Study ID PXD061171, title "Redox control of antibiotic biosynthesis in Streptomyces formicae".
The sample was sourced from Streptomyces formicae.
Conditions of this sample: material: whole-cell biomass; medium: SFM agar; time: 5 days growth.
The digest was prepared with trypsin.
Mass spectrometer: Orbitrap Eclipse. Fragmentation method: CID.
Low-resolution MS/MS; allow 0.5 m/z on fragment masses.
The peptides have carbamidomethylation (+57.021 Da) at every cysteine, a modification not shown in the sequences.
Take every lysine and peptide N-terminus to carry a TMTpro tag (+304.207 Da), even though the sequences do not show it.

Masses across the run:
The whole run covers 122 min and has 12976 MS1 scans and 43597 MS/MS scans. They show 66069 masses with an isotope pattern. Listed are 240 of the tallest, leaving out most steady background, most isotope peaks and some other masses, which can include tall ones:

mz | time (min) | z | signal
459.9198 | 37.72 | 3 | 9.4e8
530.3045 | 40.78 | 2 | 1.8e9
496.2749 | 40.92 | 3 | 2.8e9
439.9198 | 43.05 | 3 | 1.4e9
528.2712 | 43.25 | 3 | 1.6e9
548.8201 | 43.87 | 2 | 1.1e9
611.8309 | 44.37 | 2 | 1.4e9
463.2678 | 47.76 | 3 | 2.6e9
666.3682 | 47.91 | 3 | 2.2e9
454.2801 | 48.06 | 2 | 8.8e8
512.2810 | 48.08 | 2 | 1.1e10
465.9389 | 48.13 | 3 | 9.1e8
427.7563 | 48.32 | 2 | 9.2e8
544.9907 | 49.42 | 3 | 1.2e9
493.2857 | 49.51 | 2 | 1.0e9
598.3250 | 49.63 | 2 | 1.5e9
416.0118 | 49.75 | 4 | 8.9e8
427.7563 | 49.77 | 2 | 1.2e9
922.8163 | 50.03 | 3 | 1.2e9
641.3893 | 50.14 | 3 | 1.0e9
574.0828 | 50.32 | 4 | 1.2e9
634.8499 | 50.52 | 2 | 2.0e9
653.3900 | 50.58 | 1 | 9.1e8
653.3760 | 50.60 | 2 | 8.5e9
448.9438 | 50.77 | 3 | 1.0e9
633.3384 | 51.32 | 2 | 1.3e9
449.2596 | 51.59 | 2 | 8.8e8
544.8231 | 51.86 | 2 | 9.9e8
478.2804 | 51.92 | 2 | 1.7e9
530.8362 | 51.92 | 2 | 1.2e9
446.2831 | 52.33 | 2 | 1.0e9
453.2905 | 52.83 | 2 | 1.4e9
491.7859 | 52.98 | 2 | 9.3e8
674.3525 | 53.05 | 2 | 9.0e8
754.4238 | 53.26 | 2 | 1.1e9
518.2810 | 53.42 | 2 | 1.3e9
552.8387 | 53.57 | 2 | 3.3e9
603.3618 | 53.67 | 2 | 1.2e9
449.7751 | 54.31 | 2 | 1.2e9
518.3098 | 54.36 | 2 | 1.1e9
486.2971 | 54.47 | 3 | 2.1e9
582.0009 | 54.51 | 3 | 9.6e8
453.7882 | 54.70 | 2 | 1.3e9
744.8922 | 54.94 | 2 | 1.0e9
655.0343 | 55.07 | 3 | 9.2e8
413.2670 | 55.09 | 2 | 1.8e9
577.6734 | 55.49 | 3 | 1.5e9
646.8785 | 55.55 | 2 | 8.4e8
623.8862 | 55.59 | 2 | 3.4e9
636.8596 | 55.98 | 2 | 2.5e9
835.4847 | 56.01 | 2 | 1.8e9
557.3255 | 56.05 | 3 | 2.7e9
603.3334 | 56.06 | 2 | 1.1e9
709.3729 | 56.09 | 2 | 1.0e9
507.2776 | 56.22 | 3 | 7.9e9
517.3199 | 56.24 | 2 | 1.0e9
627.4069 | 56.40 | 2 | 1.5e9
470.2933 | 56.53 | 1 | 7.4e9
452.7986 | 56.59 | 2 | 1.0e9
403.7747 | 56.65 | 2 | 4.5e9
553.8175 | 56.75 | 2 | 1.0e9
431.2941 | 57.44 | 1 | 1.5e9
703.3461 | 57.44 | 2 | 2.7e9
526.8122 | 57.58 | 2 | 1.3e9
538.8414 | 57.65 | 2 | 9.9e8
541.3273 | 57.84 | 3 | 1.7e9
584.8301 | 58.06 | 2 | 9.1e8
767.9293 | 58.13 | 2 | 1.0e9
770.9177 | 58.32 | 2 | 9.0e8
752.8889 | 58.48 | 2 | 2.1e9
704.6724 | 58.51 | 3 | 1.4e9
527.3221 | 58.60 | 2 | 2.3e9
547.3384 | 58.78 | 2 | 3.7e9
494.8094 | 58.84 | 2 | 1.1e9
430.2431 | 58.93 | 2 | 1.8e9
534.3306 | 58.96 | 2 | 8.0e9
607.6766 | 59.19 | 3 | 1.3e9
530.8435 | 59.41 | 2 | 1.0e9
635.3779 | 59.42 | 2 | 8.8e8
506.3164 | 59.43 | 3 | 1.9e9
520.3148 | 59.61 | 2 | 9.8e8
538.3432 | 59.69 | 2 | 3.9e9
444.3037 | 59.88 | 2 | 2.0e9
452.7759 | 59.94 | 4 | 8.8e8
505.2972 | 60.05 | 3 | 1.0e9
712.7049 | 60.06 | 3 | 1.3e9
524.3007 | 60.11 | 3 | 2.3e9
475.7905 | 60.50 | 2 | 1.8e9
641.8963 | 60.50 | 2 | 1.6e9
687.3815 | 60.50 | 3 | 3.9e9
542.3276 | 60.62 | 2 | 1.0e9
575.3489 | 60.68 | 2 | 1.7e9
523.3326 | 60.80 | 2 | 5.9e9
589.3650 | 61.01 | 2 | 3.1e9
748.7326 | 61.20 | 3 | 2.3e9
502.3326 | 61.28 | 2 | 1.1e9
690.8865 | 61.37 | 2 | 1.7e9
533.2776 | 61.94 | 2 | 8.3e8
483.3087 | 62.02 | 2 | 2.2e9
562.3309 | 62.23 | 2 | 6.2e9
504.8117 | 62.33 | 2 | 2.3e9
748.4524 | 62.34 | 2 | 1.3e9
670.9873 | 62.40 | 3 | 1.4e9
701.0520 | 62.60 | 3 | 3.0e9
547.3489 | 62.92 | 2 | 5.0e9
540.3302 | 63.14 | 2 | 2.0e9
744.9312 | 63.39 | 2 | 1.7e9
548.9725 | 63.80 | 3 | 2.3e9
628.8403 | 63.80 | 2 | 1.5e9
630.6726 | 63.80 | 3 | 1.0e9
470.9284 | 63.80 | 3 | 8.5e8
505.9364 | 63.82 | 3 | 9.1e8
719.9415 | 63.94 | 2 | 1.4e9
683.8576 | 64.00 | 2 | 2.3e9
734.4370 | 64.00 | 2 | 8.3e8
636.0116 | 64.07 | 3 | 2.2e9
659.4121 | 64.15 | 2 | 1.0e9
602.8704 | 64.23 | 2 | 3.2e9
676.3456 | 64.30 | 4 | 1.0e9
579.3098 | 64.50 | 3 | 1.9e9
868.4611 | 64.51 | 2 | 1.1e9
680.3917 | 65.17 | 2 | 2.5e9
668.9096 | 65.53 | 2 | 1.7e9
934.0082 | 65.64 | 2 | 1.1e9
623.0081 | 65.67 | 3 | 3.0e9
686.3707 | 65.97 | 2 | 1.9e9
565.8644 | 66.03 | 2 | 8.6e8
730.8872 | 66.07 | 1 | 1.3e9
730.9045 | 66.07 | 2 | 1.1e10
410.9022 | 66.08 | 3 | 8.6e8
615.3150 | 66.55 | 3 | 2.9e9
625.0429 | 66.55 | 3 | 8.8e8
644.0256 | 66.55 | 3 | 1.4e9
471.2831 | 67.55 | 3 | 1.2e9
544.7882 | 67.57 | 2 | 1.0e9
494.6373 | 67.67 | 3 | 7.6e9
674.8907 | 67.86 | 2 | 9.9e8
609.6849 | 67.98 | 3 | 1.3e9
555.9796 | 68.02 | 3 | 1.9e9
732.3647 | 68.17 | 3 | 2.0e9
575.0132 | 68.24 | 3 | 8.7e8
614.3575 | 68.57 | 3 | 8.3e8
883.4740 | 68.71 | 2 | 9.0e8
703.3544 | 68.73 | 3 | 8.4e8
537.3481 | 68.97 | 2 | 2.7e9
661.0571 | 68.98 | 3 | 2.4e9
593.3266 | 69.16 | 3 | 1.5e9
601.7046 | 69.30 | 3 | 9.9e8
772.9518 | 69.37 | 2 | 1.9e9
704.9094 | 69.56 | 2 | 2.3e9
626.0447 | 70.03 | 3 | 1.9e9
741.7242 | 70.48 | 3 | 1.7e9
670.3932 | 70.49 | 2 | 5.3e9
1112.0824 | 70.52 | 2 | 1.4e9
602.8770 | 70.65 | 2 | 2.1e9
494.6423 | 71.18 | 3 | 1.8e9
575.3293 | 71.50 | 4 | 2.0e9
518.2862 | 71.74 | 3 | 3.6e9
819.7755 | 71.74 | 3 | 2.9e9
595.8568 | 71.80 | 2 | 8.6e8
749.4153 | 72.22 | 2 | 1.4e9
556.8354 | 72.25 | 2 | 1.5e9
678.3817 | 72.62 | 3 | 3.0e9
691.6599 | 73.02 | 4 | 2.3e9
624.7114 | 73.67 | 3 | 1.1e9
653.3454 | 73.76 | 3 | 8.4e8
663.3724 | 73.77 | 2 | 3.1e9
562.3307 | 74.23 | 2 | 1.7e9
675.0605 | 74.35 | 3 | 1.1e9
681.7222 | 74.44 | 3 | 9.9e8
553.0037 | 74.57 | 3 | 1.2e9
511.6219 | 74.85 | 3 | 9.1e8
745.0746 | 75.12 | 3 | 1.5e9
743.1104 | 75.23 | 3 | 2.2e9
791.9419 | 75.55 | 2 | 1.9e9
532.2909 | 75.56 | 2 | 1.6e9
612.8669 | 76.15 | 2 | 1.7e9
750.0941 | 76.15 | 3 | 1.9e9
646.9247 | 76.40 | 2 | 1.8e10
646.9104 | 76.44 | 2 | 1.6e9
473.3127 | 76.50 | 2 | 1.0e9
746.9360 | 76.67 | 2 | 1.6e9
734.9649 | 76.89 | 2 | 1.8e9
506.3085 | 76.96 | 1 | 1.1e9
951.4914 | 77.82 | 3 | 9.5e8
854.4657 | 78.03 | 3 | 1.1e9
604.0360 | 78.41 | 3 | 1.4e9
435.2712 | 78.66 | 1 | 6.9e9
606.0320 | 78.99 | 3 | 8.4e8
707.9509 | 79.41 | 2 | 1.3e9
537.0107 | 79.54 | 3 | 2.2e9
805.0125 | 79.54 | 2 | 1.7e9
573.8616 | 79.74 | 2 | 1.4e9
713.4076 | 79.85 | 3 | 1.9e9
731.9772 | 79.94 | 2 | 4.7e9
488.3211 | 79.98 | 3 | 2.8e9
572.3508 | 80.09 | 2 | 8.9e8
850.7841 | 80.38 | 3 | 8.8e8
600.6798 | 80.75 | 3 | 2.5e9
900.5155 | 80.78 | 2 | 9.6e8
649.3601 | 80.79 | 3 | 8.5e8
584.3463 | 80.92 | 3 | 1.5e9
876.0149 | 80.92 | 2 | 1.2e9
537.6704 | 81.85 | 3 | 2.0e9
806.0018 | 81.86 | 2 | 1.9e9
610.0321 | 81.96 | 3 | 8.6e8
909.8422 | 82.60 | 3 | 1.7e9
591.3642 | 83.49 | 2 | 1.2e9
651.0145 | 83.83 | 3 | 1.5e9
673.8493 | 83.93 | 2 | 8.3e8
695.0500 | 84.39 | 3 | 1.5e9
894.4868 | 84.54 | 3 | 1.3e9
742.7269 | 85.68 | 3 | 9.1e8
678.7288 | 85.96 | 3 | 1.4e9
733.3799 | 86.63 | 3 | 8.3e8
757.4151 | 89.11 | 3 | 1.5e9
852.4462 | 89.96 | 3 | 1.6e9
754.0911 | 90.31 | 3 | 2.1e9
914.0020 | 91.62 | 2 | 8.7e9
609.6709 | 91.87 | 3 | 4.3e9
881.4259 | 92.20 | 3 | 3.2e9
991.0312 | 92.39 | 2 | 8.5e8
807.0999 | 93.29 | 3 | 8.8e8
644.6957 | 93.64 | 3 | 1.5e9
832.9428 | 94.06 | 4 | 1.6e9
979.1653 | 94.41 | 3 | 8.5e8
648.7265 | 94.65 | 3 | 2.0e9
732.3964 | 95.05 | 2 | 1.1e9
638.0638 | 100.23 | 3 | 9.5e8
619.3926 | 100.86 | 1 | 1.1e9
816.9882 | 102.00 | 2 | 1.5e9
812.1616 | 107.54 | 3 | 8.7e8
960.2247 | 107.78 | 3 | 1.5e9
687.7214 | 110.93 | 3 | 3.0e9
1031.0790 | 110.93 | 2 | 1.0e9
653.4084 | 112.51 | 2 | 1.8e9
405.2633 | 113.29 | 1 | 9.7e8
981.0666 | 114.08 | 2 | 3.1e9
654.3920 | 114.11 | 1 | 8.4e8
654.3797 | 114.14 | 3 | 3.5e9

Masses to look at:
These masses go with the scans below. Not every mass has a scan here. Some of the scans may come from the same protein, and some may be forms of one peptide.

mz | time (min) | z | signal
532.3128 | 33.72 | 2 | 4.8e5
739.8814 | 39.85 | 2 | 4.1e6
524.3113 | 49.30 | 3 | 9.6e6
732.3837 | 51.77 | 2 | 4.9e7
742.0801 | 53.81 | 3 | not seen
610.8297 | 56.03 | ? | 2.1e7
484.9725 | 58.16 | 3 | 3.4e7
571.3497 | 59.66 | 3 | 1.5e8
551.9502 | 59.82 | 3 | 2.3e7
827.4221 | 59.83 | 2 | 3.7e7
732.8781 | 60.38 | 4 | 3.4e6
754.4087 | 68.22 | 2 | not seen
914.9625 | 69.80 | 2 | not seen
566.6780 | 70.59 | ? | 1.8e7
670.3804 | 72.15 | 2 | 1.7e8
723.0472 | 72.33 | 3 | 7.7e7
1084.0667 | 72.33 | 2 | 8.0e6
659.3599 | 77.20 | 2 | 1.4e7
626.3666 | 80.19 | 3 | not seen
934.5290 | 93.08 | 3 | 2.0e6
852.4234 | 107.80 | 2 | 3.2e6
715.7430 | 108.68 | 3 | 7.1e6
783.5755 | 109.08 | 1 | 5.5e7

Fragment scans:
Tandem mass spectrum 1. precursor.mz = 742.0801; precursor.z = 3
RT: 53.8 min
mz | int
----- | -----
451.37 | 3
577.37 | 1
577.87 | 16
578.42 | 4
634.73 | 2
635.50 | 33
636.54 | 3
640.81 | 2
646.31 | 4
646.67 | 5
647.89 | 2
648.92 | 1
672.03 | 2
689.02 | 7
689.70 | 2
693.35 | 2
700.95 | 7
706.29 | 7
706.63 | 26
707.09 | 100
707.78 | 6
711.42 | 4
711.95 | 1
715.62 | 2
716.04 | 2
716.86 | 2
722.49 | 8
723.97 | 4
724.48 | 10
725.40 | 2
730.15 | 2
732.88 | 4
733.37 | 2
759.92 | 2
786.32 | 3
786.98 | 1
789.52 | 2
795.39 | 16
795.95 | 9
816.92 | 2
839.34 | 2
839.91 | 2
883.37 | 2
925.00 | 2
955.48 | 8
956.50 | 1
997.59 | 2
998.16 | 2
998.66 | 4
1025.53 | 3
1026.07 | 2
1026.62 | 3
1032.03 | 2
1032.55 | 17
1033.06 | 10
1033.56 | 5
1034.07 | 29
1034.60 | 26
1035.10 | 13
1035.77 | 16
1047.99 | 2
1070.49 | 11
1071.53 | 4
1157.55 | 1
Proposed peptide: ASETFDDSKPSK (0.99)
Peak assignments: 635.50: y3 or y6++; 577.87: y5++; 795.39: b9++; 1070.49: b7; 955.48: b6; 1071.53: b7 M+1; 451.37: y1; 956.50: b6 M+1

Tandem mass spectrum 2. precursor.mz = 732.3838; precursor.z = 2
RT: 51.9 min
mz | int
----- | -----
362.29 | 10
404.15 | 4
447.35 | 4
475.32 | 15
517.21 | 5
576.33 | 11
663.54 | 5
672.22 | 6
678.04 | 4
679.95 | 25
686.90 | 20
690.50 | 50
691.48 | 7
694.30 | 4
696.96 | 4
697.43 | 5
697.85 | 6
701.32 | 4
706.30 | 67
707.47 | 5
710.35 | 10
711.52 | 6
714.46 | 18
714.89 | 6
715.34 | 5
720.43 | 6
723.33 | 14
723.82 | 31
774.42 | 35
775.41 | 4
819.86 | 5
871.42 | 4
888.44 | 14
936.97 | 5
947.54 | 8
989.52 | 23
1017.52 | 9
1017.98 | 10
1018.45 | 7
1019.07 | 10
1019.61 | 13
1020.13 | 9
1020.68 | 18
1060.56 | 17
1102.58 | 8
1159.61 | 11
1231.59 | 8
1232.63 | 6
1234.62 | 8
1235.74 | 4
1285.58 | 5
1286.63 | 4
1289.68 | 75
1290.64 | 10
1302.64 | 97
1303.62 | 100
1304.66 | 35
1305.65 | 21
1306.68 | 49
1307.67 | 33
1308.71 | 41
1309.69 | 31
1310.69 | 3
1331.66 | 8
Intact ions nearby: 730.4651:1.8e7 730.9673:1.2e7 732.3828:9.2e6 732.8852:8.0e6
Proposed peptide: GLTNPCINDR (0.99)
Peak assignments: 1289.68: b9; 690.50: b4; 774.42: y6; 723.82: precursor-H2O++; 989.52: y8; 1060.56: b7; 475.32: b2; 888.44: y7; 576.33: b3; 1290.64: b9 M+1; 362.29: b1; 1102.58: y9; 947.54: b6; 691.48: b4 M+1; 517.21: y4; 404.15: y3; 775.41: y6 M+1; 871.42: y7-NH3; 447.35: a2

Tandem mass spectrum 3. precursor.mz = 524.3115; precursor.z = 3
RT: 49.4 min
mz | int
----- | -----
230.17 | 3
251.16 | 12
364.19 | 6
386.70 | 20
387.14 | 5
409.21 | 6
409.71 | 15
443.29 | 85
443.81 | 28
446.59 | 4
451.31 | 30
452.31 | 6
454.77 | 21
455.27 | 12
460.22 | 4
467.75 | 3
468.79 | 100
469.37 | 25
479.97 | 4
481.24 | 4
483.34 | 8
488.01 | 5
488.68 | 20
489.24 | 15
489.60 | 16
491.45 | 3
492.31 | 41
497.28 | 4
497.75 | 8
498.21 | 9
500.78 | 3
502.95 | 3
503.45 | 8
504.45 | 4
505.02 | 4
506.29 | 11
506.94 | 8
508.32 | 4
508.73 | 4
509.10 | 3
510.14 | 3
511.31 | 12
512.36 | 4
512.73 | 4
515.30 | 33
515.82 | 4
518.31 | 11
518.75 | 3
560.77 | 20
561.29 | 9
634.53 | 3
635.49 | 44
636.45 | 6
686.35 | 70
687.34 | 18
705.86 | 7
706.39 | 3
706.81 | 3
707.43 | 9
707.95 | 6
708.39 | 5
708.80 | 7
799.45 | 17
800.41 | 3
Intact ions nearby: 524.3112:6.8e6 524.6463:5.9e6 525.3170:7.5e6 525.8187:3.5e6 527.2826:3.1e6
Proposed peptide: HEDIHLAK (0.98)
Peak assignments: 468.79: b5++; 443.29: y5++; 686.35: b3; 635.49: y3; 451.31: y1; 560.77: b7++; 386.70: y4++; 687.34: b3 M+1; 799.45: b4; 452.31: y1 M+1; 636.45: y3 M+1; 500.78: y6++; 800.41: b4 M+1

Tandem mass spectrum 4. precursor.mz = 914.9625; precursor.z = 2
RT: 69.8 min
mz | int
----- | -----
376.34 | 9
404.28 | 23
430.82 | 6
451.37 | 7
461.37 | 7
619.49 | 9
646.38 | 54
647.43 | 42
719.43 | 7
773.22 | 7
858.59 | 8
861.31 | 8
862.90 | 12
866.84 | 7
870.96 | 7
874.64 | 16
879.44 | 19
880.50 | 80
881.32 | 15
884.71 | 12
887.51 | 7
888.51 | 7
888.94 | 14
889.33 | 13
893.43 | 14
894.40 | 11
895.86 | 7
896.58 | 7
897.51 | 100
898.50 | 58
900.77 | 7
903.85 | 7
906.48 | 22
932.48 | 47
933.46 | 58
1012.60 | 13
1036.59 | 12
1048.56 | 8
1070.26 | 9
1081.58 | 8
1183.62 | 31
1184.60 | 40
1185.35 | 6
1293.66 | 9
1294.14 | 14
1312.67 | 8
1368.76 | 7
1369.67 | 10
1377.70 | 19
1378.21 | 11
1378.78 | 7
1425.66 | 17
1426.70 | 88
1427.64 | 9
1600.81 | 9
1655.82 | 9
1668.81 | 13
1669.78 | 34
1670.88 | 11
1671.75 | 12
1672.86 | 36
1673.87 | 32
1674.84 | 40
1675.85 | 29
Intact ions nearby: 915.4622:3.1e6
Proposed peptide: VGGTYDGNDATLWR (0.55)
Peak assignments: 897.51: b6; 898.50: b6 M+1; 646.38: y5; 932.48: y8; 1183.62: b9; 404.28: b1; 879.44: b6-H2O; 1425.66: y13; 1293.66: y11-H2O; 619.49: b4; 376.34: a1; 1368.76: y12; 461.37: b2

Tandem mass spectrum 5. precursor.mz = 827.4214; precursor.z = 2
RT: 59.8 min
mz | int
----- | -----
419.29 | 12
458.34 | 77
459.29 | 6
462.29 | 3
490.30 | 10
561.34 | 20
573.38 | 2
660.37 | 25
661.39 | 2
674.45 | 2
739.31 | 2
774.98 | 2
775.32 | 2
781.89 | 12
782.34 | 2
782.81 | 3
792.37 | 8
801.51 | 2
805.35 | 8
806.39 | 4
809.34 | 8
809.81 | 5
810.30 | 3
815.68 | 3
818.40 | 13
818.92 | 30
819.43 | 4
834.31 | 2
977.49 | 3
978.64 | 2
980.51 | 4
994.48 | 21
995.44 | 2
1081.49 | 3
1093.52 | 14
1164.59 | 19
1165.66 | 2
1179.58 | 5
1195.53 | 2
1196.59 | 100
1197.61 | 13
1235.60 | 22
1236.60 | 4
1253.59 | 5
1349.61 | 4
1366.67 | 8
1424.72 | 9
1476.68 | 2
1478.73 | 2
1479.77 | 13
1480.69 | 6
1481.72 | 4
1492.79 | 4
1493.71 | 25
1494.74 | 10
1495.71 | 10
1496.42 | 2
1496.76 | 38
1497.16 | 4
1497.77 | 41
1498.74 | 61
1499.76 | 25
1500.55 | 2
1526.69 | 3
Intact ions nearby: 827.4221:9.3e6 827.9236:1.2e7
Proposed peptide: NAAVCCTDGILR (0.99)
Peak assignments: 1196.59: b8; 458.34: y4; 660.37: b4; 1235.60: y11; 994.48: y8; 561.34: b3; 1164.59: y10; 1093.52: y9; 818.40: precursor-H2O++; 1479.77: b11; 1197.61: b8 M+1; 419.29: b1; 490.30: b2; 1366.67: b10; 792.37: a5; 459.29: y4 M+1; 1480.69: b11 M+1; 1253.59: b9; 1179.58: b8-NH3; 980.51: b6; 1349.61: b10-NH3; 977.49: y8-NH3; 1081.49: b7; 462.29: a2; 661.39: b4 M+1; 995.44: y8 M+1; 573.38: y5; 674.45: y6; 978.64: y8-NH3 M+1; 1165.66: y10 M+1

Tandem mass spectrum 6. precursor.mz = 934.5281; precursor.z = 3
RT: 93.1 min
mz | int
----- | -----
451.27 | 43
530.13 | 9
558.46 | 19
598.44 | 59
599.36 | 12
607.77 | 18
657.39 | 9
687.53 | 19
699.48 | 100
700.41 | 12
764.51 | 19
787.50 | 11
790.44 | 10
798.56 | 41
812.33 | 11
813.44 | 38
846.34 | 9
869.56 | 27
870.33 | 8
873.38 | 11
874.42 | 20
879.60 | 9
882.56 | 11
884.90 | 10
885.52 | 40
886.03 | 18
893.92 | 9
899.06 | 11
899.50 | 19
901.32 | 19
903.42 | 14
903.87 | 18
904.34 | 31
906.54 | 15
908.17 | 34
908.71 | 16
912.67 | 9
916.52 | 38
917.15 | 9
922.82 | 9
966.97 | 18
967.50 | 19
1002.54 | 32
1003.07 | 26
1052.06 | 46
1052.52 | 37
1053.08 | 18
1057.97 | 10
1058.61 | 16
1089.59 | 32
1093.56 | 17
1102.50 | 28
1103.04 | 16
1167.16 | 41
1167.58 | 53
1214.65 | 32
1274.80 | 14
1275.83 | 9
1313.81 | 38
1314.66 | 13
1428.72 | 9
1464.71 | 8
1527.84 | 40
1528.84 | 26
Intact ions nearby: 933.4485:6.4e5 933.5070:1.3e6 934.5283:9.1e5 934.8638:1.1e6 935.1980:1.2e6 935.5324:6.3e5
Proposed peptide: LVGIGENAGVVDVGQGYAVTFK (0.99)
Peak assignments: 699.48: y3; 598.44: y2; 1052.06: b19++; 451.27: y1; 1167.16: b21-H2O++; 798.56: y4; 885.52: b16++; 1527.84: b13; 1313.81: b11; 908.17: y15++; 1214.65: b10; 1089.59: y7; 1002.54: b18++; 1102.50: b20++; 869.56: y5; 1528.84: b13 M+1; 967.50: b17++; 687.53: b4; 764.51: b13++; 1093.56: b20-H2O++; 1058.61: b8; 1274.80: y9; 1314.66: b11 M+1; 700.41: y3 M+1; 599.36: y2 M+1; 899.06: y15-H2O++; 1057.97: y18++; 657.39: b11++; 1428.72: b12; 1275.83: y9 M+1

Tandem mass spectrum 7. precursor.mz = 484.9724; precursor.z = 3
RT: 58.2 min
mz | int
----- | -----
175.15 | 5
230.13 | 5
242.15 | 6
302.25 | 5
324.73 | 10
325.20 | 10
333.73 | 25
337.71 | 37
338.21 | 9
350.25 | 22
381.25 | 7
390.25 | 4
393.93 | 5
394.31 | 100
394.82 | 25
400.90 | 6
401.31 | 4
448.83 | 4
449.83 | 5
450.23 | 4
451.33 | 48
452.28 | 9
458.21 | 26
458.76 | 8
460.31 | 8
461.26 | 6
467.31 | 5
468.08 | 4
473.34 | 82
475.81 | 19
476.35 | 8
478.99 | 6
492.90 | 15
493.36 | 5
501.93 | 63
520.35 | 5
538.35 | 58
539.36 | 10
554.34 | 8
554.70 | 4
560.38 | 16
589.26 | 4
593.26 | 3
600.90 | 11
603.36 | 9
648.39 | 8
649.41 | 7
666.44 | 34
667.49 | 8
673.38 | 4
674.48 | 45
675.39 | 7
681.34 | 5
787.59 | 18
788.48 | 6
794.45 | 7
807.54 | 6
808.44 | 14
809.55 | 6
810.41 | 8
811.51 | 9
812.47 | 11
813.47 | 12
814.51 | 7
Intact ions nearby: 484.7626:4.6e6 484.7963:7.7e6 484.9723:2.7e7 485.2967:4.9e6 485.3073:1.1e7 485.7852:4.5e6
Proposed peptide: AVQALQSK (0.99)
Peak assignments: 394.31: b5++; 501.93: b7++; 538.35: y2; 451.33: y1; 674.48: b4; 337.71: b4++; 666.44: y3; 458.21: b6++; 333.73: y3++; 787.59: b5; 492.90: b7-H2O++; 603.36: b3; 452.28: y1 M+1; 648.39: y3-H2O; 667.49: y3 M+1; 675.39: b4 M+1; 788.48: b5 M+1; 520.35: y2-H2O; 390.25: y4++

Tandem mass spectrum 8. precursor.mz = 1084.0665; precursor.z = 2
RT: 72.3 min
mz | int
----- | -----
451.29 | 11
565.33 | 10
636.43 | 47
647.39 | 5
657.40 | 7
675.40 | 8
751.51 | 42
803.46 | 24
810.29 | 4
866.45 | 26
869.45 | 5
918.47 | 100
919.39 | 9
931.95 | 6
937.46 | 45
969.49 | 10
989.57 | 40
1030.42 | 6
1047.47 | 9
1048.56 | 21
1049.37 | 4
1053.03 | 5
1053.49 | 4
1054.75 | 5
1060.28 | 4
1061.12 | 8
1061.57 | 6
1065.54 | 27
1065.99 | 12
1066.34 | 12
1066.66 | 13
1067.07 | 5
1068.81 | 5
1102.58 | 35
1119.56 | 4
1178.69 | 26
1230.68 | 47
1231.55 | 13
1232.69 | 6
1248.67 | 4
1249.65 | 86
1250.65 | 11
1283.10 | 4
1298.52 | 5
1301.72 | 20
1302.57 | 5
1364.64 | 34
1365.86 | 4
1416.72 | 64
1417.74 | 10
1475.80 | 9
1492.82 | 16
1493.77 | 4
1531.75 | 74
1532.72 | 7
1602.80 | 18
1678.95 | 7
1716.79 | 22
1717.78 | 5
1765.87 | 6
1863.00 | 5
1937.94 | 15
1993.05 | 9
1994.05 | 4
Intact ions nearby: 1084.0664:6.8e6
Proposed peptide: PSWQDALQADDANK (0.99)
Peak assignments: 918.47: b5; 1249.65: y9; 1531.75: b11; 1416.72: b10; 636.43: y3; 1230.68: b8; 937.46: y6; 751.51: y4; 989.57: b6; 1102.58: b7; 1364.64: y10; 1065.54: y7; 1178.69: y8; 866.45: y5; 803.46: b4; 1716.79: b13; 1048.56: y7-NH3; 1301.72: b9; 1602.80: b12; 1492.82: y11; 1231.55: b8 M+1; 1250.65: y9 M+1; 451.29: y1; 1417.74: b10 M+1; 565.33: y2; 919.39: b5 M+1; 1475.80: y11-NH3; 1047.47: y7-H2O; 675.40: b3; 1678.95: y12; 1532.72: b11 M+1; 657.40: b3-H2O; 1765.87: y13; 1717.78: b13 M+1; 1302.57: b9 M+1; 647.39: a3; 1493.77: y11 M+1; 1049.37: y7-NH3 M+1

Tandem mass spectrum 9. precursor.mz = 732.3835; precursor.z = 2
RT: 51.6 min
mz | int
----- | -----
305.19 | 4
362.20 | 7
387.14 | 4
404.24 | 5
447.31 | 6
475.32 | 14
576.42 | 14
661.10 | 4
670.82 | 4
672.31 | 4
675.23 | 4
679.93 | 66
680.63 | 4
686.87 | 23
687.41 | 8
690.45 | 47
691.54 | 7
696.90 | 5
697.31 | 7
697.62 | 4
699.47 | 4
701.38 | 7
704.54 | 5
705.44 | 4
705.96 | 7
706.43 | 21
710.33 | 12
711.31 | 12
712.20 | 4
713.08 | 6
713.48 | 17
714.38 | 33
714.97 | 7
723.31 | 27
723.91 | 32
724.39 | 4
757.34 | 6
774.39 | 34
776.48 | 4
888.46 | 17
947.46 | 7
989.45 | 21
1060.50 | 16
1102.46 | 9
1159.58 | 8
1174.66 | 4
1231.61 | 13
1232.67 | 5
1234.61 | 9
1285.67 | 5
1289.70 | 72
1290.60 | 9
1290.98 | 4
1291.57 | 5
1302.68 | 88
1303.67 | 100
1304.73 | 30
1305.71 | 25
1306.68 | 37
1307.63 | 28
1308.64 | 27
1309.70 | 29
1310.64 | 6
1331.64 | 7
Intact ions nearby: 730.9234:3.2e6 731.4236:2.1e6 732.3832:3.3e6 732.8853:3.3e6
The same precursor as scan 2 and at about the same time. Shared peaks include that scan's b6, b7, b9, y3, y6, y7, y8 and y9.
Proposed peptide: GLTNPCINDR (0.99)
Peak assignments: 1289.70: b9; 690.45: b4; 774.39: y6; 723.31: precursor-H2O++; 989.45: y8; 888.46: y7; 1060.50: b7; 475.32: b2; 576.42: b3; 1290.60: b9 M+1; 1102.46: y9; 362.20: b1; 691.54: b4 M+1; 947.46: b6; 757.34: y6-NH3; 447.31: a2; 404.24: y3; 1174.66: b8; 672.31: b4-H2O; 387.14: y3-NH3

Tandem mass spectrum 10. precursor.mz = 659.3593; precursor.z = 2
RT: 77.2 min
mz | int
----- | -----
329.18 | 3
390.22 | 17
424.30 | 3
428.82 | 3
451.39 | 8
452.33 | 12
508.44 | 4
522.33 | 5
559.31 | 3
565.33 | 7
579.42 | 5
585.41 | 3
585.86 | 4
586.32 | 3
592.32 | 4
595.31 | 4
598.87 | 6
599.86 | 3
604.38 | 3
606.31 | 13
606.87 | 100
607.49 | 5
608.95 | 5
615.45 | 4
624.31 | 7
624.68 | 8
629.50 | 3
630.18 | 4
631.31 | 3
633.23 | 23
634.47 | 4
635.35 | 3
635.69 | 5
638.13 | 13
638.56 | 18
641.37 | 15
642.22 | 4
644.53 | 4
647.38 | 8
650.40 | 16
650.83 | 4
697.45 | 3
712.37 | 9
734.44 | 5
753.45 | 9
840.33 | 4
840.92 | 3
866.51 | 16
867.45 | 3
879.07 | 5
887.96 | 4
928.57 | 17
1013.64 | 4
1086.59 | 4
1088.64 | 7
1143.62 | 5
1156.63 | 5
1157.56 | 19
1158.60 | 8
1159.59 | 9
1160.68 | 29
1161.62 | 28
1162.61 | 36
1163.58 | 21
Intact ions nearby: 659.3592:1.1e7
Proposed peptide: FLFSESAGR (0.99)
Peak assignments: 390.22: y4; 928.57: b5; 866.51: y8; 650.40: precursor-H2O++; 606.31: y6; 452.33: b1; 753.45: y7; 712.37: b3; 565.33: b2; 1143.62: b8; 1086.59: b7; 424.30: a1; 867.45: y8 M+1

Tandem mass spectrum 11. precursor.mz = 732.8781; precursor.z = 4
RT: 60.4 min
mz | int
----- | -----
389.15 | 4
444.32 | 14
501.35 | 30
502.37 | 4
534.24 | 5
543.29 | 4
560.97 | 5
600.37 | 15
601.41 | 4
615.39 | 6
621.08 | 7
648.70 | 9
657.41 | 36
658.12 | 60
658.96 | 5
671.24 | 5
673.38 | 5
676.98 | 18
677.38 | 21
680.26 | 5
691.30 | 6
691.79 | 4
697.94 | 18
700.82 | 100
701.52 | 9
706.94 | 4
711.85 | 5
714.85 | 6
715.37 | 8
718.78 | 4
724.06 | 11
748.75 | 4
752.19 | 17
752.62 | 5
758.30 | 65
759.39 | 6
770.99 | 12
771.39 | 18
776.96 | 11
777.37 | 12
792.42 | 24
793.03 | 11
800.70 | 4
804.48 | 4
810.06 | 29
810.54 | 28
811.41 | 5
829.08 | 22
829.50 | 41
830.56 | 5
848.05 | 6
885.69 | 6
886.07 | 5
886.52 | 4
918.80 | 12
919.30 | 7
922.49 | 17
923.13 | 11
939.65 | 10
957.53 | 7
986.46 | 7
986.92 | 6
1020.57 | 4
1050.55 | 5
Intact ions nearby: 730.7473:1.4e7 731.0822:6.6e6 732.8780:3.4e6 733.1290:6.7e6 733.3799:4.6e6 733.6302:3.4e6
Proposed peptide: VESHNHPSYVEPYQGAATGVGGIVR (0.99)
Peak assignments: 700.82: b16+++; 758.30: y8 or b18+++; 658.12: b14+++; 829.50: y9; 657.41: y7; 501.35: y5; 792.42: b11++; 829.08: b21+++; 922.49: b13++; 600.37: y6; 444.32: y4; 777.37: b19+++; 918.80: b24+++; 957.53: y11; 986.46: b14++; 673.38: y14++; 1050.55: b16++; 830.56: y9 M+1; 502.37: y5 M+1; 543.29: y12++; 601.41: y6 M+1

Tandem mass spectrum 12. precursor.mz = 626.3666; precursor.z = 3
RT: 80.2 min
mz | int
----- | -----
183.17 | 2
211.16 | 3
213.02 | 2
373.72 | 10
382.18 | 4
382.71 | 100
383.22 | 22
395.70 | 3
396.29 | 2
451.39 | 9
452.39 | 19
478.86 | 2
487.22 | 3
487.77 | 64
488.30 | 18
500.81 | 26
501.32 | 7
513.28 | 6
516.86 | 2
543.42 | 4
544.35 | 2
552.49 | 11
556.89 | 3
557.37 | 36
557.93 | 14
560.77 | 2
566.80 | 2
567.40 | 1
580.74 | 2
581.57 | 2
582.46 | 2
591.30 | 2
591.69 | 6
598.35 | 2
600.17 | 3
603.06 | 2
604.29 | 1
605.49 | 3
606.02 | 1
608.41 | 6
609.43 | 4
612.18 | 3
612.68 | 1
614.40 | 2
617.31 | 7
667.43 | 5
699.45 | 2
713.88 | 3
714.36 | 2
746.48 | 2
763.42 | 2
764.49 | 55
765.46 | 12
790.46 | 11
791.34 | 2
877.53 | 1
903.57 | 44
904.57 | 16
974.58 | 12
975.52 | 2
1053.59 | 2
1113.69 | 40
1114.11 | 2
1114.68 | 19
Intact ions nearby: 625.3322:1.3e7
Proposed peptide: ADIDALPIPDTK (0.99)
Peak assignments: 382.71: y4++; 487.77: y6++; 764.49: y4; 903.57: b6; 1113.69: b8; 557.37: b8++; 500.81: b7++; 452.39: b6++; 904.57: b6 M+1; 765.46: y4 M+1; 974.58: y6; 552.49: y2; 790.46: b5; 451.39: y1; 667.43: y3; 713.88: b11++; 975.52: y6 M+1; 791.34: b5 M+1; 877.53: y5

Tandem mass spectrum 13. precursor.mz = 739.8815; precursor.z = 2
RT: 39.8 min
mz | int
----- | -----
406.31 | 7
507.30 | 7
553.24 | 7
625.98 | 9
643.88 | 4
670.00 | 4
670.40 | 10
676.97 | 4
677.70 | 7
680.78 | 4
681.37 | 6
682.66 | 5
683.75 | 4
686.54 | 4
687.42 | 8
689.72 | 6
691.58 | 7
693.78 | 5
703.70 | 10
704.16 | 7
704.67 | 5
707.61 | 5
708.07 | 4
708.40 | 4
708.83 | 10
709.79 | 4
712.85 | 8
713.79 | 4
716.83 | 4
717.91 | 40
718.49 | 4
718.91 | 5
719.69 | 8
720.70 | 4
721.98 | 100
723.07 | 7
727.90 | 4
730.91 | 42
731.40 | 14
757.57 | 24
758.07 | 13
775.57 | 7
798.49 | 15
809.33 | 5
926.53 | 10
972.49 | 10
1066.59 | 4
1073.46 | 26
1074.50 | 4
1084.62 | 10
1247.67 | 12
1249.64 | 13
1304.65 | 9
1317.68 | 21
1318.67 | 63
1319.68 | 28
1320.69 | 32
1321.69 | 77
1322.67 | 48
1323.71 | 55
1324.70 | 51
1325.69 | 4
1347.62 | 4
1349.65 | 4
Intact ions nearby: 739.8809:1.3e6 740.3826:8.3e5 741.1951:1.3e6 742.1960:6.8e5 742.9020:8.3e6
Proposed peptide: TTYQQGTYGR (0.99)
Peak assignments: 730.91: precursor-H2O++; 1073.46: y9; 798.49: b4; 1247.67: b8; 972.49: y8; 670.40: b3; 926.53: b5; 1084.62: b7; 1304.65: b9; 553.24: y5; 507.30: b2; 406.31: b1; 681.37: y6; 809.33: y7; 1066.59: b7-H2O; 1074.50: y9 M+1

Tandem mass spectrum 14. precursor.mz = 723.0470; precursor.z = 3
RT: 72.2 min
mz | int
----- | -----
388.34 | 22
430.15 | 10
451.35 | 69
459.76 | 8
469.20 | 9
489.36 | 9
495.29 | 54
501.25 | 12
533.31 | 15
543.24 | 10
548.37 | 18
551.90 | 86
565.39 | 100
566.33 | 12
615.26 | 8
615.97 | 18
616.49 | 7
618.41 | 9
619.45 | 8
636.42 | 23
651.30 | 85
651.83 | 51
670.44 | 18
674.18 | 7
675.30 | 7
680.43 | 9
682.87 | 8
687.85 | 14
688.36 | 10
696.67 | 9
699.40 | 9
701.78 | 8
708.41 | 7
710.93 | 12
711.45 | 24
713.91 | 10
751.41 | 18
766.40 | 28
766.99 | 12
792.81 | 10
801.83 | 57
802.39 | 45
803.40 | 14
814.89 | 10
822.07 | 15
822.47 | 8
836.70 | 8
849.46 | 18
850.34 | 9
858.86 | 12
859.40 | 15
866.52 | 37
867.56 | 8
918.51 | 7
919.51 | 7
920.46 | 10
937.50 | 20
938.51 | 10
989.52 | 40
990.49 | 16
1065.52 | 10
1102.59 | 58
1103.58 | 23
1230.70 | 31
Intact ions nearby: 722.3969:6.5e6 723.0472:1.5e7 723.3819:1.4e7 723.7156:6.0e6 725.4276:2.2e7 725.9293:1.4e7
Same neutral mass as scan 8, in a different charge state and at about the same time. Recurring here: that scan's b8, y1, y2, y3, y4, y5, y6 and y7.
Proposed peptide: PSWQDALQADDANK (0.99)
Peak assignments: 565.39: y2; 551.90: b7++; 651.30: b9++; 451.35: y1; 1102.59: b7; 801.83: b12++; 495.29: b6++; 989.52: b6; 866.52: y5; 1230.70: b8; 766.40: b11++; 1103.58: b7 M+1; 636.42: y3; 937.50: y6; 849.46: y5-NH3; 548.37: y2-NH3; 751.41: y4; 615.97: b8++; 990.49: b6 M+1; 533.31: y7++; 859.40: b13++; 566.33: y2 M+1; 920.46: y6-NH3; 1065.52: y7; 938.51: y6 M+1; 489.36: b2; 618.41: y3-H2O; 850.34: y5-NH3 M+1; 682.87: y10++; 867.56: y5 M+1; 919.51: y6-H2O; 675.30: b3; 918.51: b5

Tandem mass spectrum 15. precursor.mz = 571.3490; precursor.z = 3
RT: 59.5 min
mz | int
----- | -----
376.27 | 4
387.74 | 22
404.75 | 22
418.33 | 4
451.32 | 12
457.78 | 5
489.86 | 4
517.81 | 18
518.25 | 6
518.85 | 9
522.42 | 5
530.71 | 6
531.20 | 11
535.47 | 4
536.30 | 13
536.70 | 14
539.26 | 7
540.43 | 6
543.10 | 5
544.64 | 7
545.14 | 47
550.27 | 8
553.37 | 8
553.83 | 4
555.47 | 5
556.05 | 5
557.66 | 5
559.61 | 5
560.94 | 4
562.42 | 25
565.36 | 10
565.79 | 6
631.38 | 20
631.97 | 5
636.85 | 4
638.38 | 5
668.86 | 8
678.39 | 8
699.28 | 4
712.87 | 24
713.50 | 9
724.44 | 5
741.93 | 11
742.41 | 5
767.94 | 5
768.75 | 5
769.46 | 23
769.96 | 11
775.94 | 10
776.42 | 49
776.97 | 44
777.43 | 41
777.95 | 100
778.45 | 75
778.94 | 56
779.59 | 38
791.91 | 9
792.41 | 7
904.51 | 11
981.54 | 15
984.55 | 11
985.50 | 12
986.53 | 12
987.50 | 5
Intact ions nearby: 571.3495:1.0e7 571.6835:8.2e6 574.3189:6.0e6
Proposed peptide: AKPEINYIR (0.90)
Peak assignments: 712.87: b7++; 769.46: b8++; 631.38: b6++; 517.81: b4++; 451.32: y3; 904.51: y7; 678.39: y5; 668.86: y8++; 376.27: b1

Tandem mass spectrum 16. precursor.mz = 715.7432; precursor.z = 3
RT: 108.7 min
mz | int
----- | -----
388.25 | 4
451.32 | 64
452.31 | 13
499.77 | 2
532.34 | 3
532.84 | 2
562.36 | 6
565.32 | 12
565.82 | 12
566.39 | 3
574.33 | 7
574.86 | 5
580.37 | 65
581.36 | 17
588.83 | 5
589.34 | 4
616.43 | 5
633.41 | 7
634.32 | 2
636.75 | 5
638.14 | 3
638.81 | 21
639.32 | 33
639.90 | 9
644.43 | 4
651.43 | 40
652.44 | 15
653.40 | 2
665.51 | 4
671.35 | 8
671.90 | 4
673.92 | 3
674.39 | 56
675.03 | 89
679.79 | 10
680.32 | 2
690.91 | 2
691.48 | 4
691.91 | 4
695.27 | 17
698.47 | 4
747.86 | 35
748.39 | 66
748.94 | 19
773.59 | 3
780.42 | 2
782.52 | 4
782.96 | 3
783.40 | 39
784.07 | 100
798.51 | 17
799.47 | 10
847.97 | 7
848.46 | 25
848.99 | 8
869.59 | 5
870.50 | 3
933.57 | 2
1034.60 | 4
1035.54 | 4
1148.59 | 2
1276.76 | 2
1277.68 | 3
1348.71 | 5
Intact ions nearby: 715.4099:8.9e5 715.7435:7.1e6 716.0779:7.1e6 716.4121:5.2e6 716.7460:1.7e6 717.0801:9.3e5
Proposed peptide: LLIECTLEAFAEK (0.99)
Peak assignments: 748.39: b10++; 580.37: y2; 451.32: y1; 674.39: b9++; 651.43: y3; 783.40: b11++; 639.32: b8++; 581.36: y2 M+1; 798.51: y4; 652.44: y3 M+1; 452.31: y1 M+1; 565.32: b7-H2O++; 799.47: y4 M+1; 574.33: b7++; 633.41: y3-H2O; 847.97: b12++; 562.36: y2-H2O; 616.43: a3; 869.59: y5; 1034.60: b6; 644.43: b3; 870.50: y5 M+1; 773.59: b4; 780.42: y4-H2O; 933.57: b5; 1276.76: b8; 499.77: y6++; 634.32: y3-H2O M+1

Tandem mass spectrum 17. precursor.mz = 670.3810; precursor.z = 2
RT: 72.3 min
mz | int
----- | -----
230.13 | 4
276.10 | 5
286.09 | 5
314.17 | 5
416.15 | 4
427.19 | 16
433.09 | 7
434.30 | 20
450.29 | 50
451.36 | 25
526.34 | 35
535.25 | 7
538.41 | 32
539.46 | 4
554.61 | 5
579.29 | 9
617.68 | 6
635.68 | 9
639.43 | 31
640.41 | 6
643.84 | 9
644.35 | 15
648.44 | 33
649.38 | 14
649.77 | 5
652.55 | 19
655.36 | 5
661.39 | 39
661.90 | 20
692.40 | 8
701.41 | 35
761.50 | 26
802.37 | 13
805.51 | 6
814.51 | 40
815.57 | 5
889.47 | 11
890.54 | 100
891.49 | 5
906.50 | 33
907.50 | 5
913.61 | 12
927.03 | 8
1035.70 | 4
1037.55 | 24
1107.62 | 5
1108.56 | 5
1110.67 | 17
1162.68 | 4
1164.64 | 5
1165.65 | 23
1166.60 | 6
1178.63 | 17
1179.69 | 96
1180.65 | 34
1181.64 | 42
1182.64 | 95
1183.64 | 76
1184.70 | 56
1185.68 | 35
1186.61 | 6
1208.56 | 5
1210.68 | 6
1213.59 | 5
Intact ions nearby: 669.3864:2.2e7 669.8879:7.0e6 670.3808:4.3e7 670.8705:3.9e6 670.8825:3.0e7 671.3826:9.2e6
Proposed peptide: ETLLEFQR (0.99)
Peak assignments: 890.54: b5; 450.29: y3; 661.39: precursor-H2O++; 648.44: b3; 906.50: y7; 761.50: b4; 1037.55: b6; 1165.65: b7; 434.30: b1; 649.38: b3 M+1; 889.47: y7-NH3; 579.29: y4; 692.40: y5; 535.25: b2; 805.51: y6; 1166.60: b7 M+1; 891.49: b5 M+1; 907.50: y7 M+1; 286.09: y2-NH3

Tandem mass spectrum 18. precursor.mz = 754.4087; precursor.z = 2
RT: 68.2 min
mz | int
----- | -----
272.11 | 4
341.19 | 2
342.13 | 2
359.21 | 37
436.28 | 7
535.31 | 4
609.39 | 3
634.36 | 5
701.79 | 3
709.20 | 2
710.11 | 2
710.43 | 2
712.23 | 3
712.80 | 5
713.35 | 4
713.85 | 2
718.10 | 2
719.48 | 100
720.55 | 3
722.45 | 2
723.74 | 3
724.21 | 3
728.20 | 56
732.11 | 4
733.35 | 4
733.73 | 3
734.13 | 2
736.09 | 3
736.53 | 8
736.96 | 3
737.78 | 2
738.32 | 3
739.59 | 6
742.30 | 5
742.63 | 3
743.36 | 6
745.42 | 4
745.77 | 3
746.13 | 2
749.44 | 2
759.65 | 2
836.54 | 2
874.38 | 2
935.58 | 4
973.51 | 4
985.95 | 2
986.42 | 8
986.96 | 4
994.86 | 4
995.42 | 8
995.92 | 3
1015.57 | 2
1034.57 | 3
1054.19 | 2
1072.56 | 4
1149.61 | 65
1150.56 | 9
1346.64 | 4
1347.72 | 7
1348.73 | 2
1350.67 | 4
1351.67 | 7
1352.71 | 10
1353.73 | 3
Proposed peptide: MVVDSVVDPSR (0.99)
Peak assignments: 1149.61: b8; 359.21: y3; 1150.56: b8 M+1; 436.28: b1; 634.36: b3; 742.30: y7-NH3; 535.31: b2; 973.51: y9; 1072.56: y10; 745.42: precursor-H2O++; 935.58: b6; 1034.57: b7; 874.38: y8; 341.19: y3-H2O; 836.54: b5; 749.44: b4

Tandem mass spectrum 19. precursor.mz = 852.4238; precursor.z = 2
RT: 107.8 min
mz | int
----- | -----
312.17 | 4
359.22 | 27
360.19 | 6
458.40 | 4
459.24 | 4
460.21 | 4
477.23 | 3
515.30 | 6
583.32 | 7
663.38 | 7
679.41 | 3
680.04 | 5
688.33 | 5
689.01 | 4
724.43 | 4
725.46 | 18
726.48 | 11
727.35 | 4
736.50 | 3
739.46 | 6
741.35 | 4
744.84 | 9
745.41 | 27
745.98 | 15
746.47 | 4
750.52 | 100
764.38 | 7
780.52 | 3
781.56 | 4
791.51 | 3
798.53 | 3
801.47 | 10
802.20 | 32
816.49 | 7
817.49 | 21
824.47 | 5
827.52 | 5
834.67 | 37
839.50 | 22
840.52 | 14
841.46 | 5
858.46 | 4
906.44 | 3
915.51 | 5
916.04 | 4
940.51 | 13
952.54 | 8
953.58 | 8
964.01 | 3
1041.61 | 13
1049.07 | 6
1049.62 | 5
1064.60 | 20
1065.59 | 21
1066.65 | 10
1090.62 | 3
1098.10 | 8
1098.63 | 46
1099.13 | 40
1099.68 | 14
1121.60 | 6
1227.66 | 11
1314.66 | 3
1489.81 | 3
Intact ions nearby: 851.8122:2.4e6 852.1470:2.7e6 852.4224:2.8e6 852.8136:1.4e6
Proposed peptide: DYPFLTWSNAW (0.90)
Peak assignments: 1041.61: b6; 940.51: b5; 1227.66: b7; 583.32: b2; 764.38: y6; 1121.60: y9; 827.52: b4; 459.24: y4-H2O; 1314.66: b8; 477.23: y4

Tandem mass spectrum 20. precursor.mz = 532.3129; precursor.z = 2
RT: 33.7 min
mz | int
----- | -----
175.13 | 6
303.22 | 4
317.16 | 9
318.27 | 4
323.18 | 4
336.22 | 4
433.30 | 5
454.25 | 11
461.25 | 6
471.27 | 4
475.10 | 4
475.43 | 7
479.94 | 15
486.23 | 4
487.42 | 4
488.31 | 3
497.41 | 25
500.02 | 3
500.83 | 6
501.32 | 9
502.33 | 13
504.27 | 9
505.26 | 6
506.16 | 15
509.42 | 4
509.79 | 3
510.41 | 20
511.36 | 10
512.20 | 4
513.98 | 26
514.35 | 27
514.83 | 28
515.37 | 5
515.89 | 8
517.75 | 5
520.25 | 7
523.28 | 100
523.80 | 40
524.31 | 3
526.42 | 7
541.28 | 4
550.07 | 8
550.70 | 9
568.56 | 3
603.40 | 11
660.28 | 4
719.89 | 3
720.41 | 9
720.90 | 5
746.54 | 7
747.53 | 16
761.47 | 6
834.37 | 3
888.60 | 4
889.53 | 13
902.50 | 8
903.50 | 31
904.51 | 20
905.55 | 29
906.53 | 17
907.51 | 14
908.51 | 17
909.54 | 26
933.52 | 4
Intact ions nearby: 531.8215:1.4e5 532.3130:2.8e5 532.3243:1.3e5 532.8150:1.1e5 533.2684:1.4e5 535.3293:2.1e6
Proposed peptide: GIQGTQR (0.90)
Peak assignments: 523.28: precursor-H2O++; 889.53: b6; 603.40: b3; 475.43: b2; 761.47: b5; 461.25: y4; 175.13: y1; 303.22: y2; 660.28: b4

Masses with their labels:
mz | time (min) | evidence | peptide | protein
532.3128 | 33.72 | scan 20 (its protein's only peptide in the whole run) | GIQGTQR | Multi-component regulatory system-11 (A0A291Q312) (rests on one peptide)
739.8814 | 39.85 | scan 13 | TTYQQGTYGR | Serine/threonine protein kinase (A0A291QBX3)
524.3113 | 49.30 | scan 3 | HEDIHLAK | purL
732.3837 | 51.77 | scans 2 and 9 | GLTNPCINDR | Putative secreted tripeptidylaminopeptidase (A0A291Q1H4)
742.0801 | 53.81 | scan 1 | ASETFDDSKPSK | purL
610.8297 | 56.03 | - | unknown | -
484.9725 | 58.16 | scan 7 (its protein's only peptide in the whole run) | AVQALQSK | PhoH-like protein (A0ABY3WUD9) (rests on one peptide)
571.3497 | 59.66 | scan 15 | AKPEINYIR | N-acyl-L-amino acid amidohydrolase (A0A291QEX7)
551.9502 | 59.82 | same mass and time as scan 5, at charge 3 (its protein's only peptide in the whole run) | NAAVCCTDGILR | htpX (rests on one peptide)
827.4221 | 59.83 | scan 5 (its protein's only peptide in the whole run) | NAAVCCTDGILR | htpX (rests on one peptide)
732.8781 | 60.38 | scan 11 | VESHNHPSYVEPYQGAATGVGGIVR | purL
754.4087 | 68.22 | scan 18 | MVVDSVVDPSR | Putative secreted tripeptidylaminopeptidase (A0A291Q1H4)
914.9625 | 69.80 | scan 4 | VGGTYDGNDATLWR (uncertain) | Serine/threonine protein kinase (A0A291QBX3), if the peptide is right
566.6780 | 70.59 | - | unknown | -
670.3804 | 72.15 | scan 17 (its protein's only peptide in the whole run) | ETLLEFQR | DNA topoisomerase (ATP-hydrolyzing) (A0A291QHL7) (rests on one peptide)
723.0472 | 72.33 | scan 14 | PSWQDALQADDANK | purL
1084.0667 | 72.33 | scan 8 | PSWQDALQADDANK | purL
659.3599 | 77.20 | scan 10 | FLFSESAGR | purL
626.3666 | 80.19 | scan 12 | ADIDALPIPDTK | N-acyl-L-amino acid amidohydrolase (A0A291QEX7)
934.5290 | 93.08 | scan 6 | LVGIGENAGVVDVGQGYAVTFK | purL
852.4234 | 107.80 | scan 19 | DYPFLTWSNAW | Putative secreted tripeptidylaminopeptidase (A0A291Q1H4)
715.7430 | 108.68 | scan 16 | LLIECTLEAFAEK | purL
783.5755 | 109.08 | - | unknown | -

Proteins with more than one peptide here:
- Scans 1, 3, 6, 8, 10, 11, 14 and 16: 7 peptides of Phosphoribosylformylglycinamidine synthase subunit PurL (purL, A0A291QBA2). These scans cover residues 79-125, 200-207, 234-245, 259-271, 393-406 and 680-688 of its 749 residues.
- Scans 2, 9, 18 and 19: 3 peptides of Putative secreted tripeptidylaminopeptidase (KY5_0355c, A0A291Q1H4). These scans cover residues 250-260, 410-420 and 488-497 of its 522 residues.
- Scans 12 and 15: 2 peptides of N-acyl-L-amino acid amidohydrolase (KY5_5016, A0A291QEX7). These scans cover residues 93-104 and 306-314 of its 411 residues.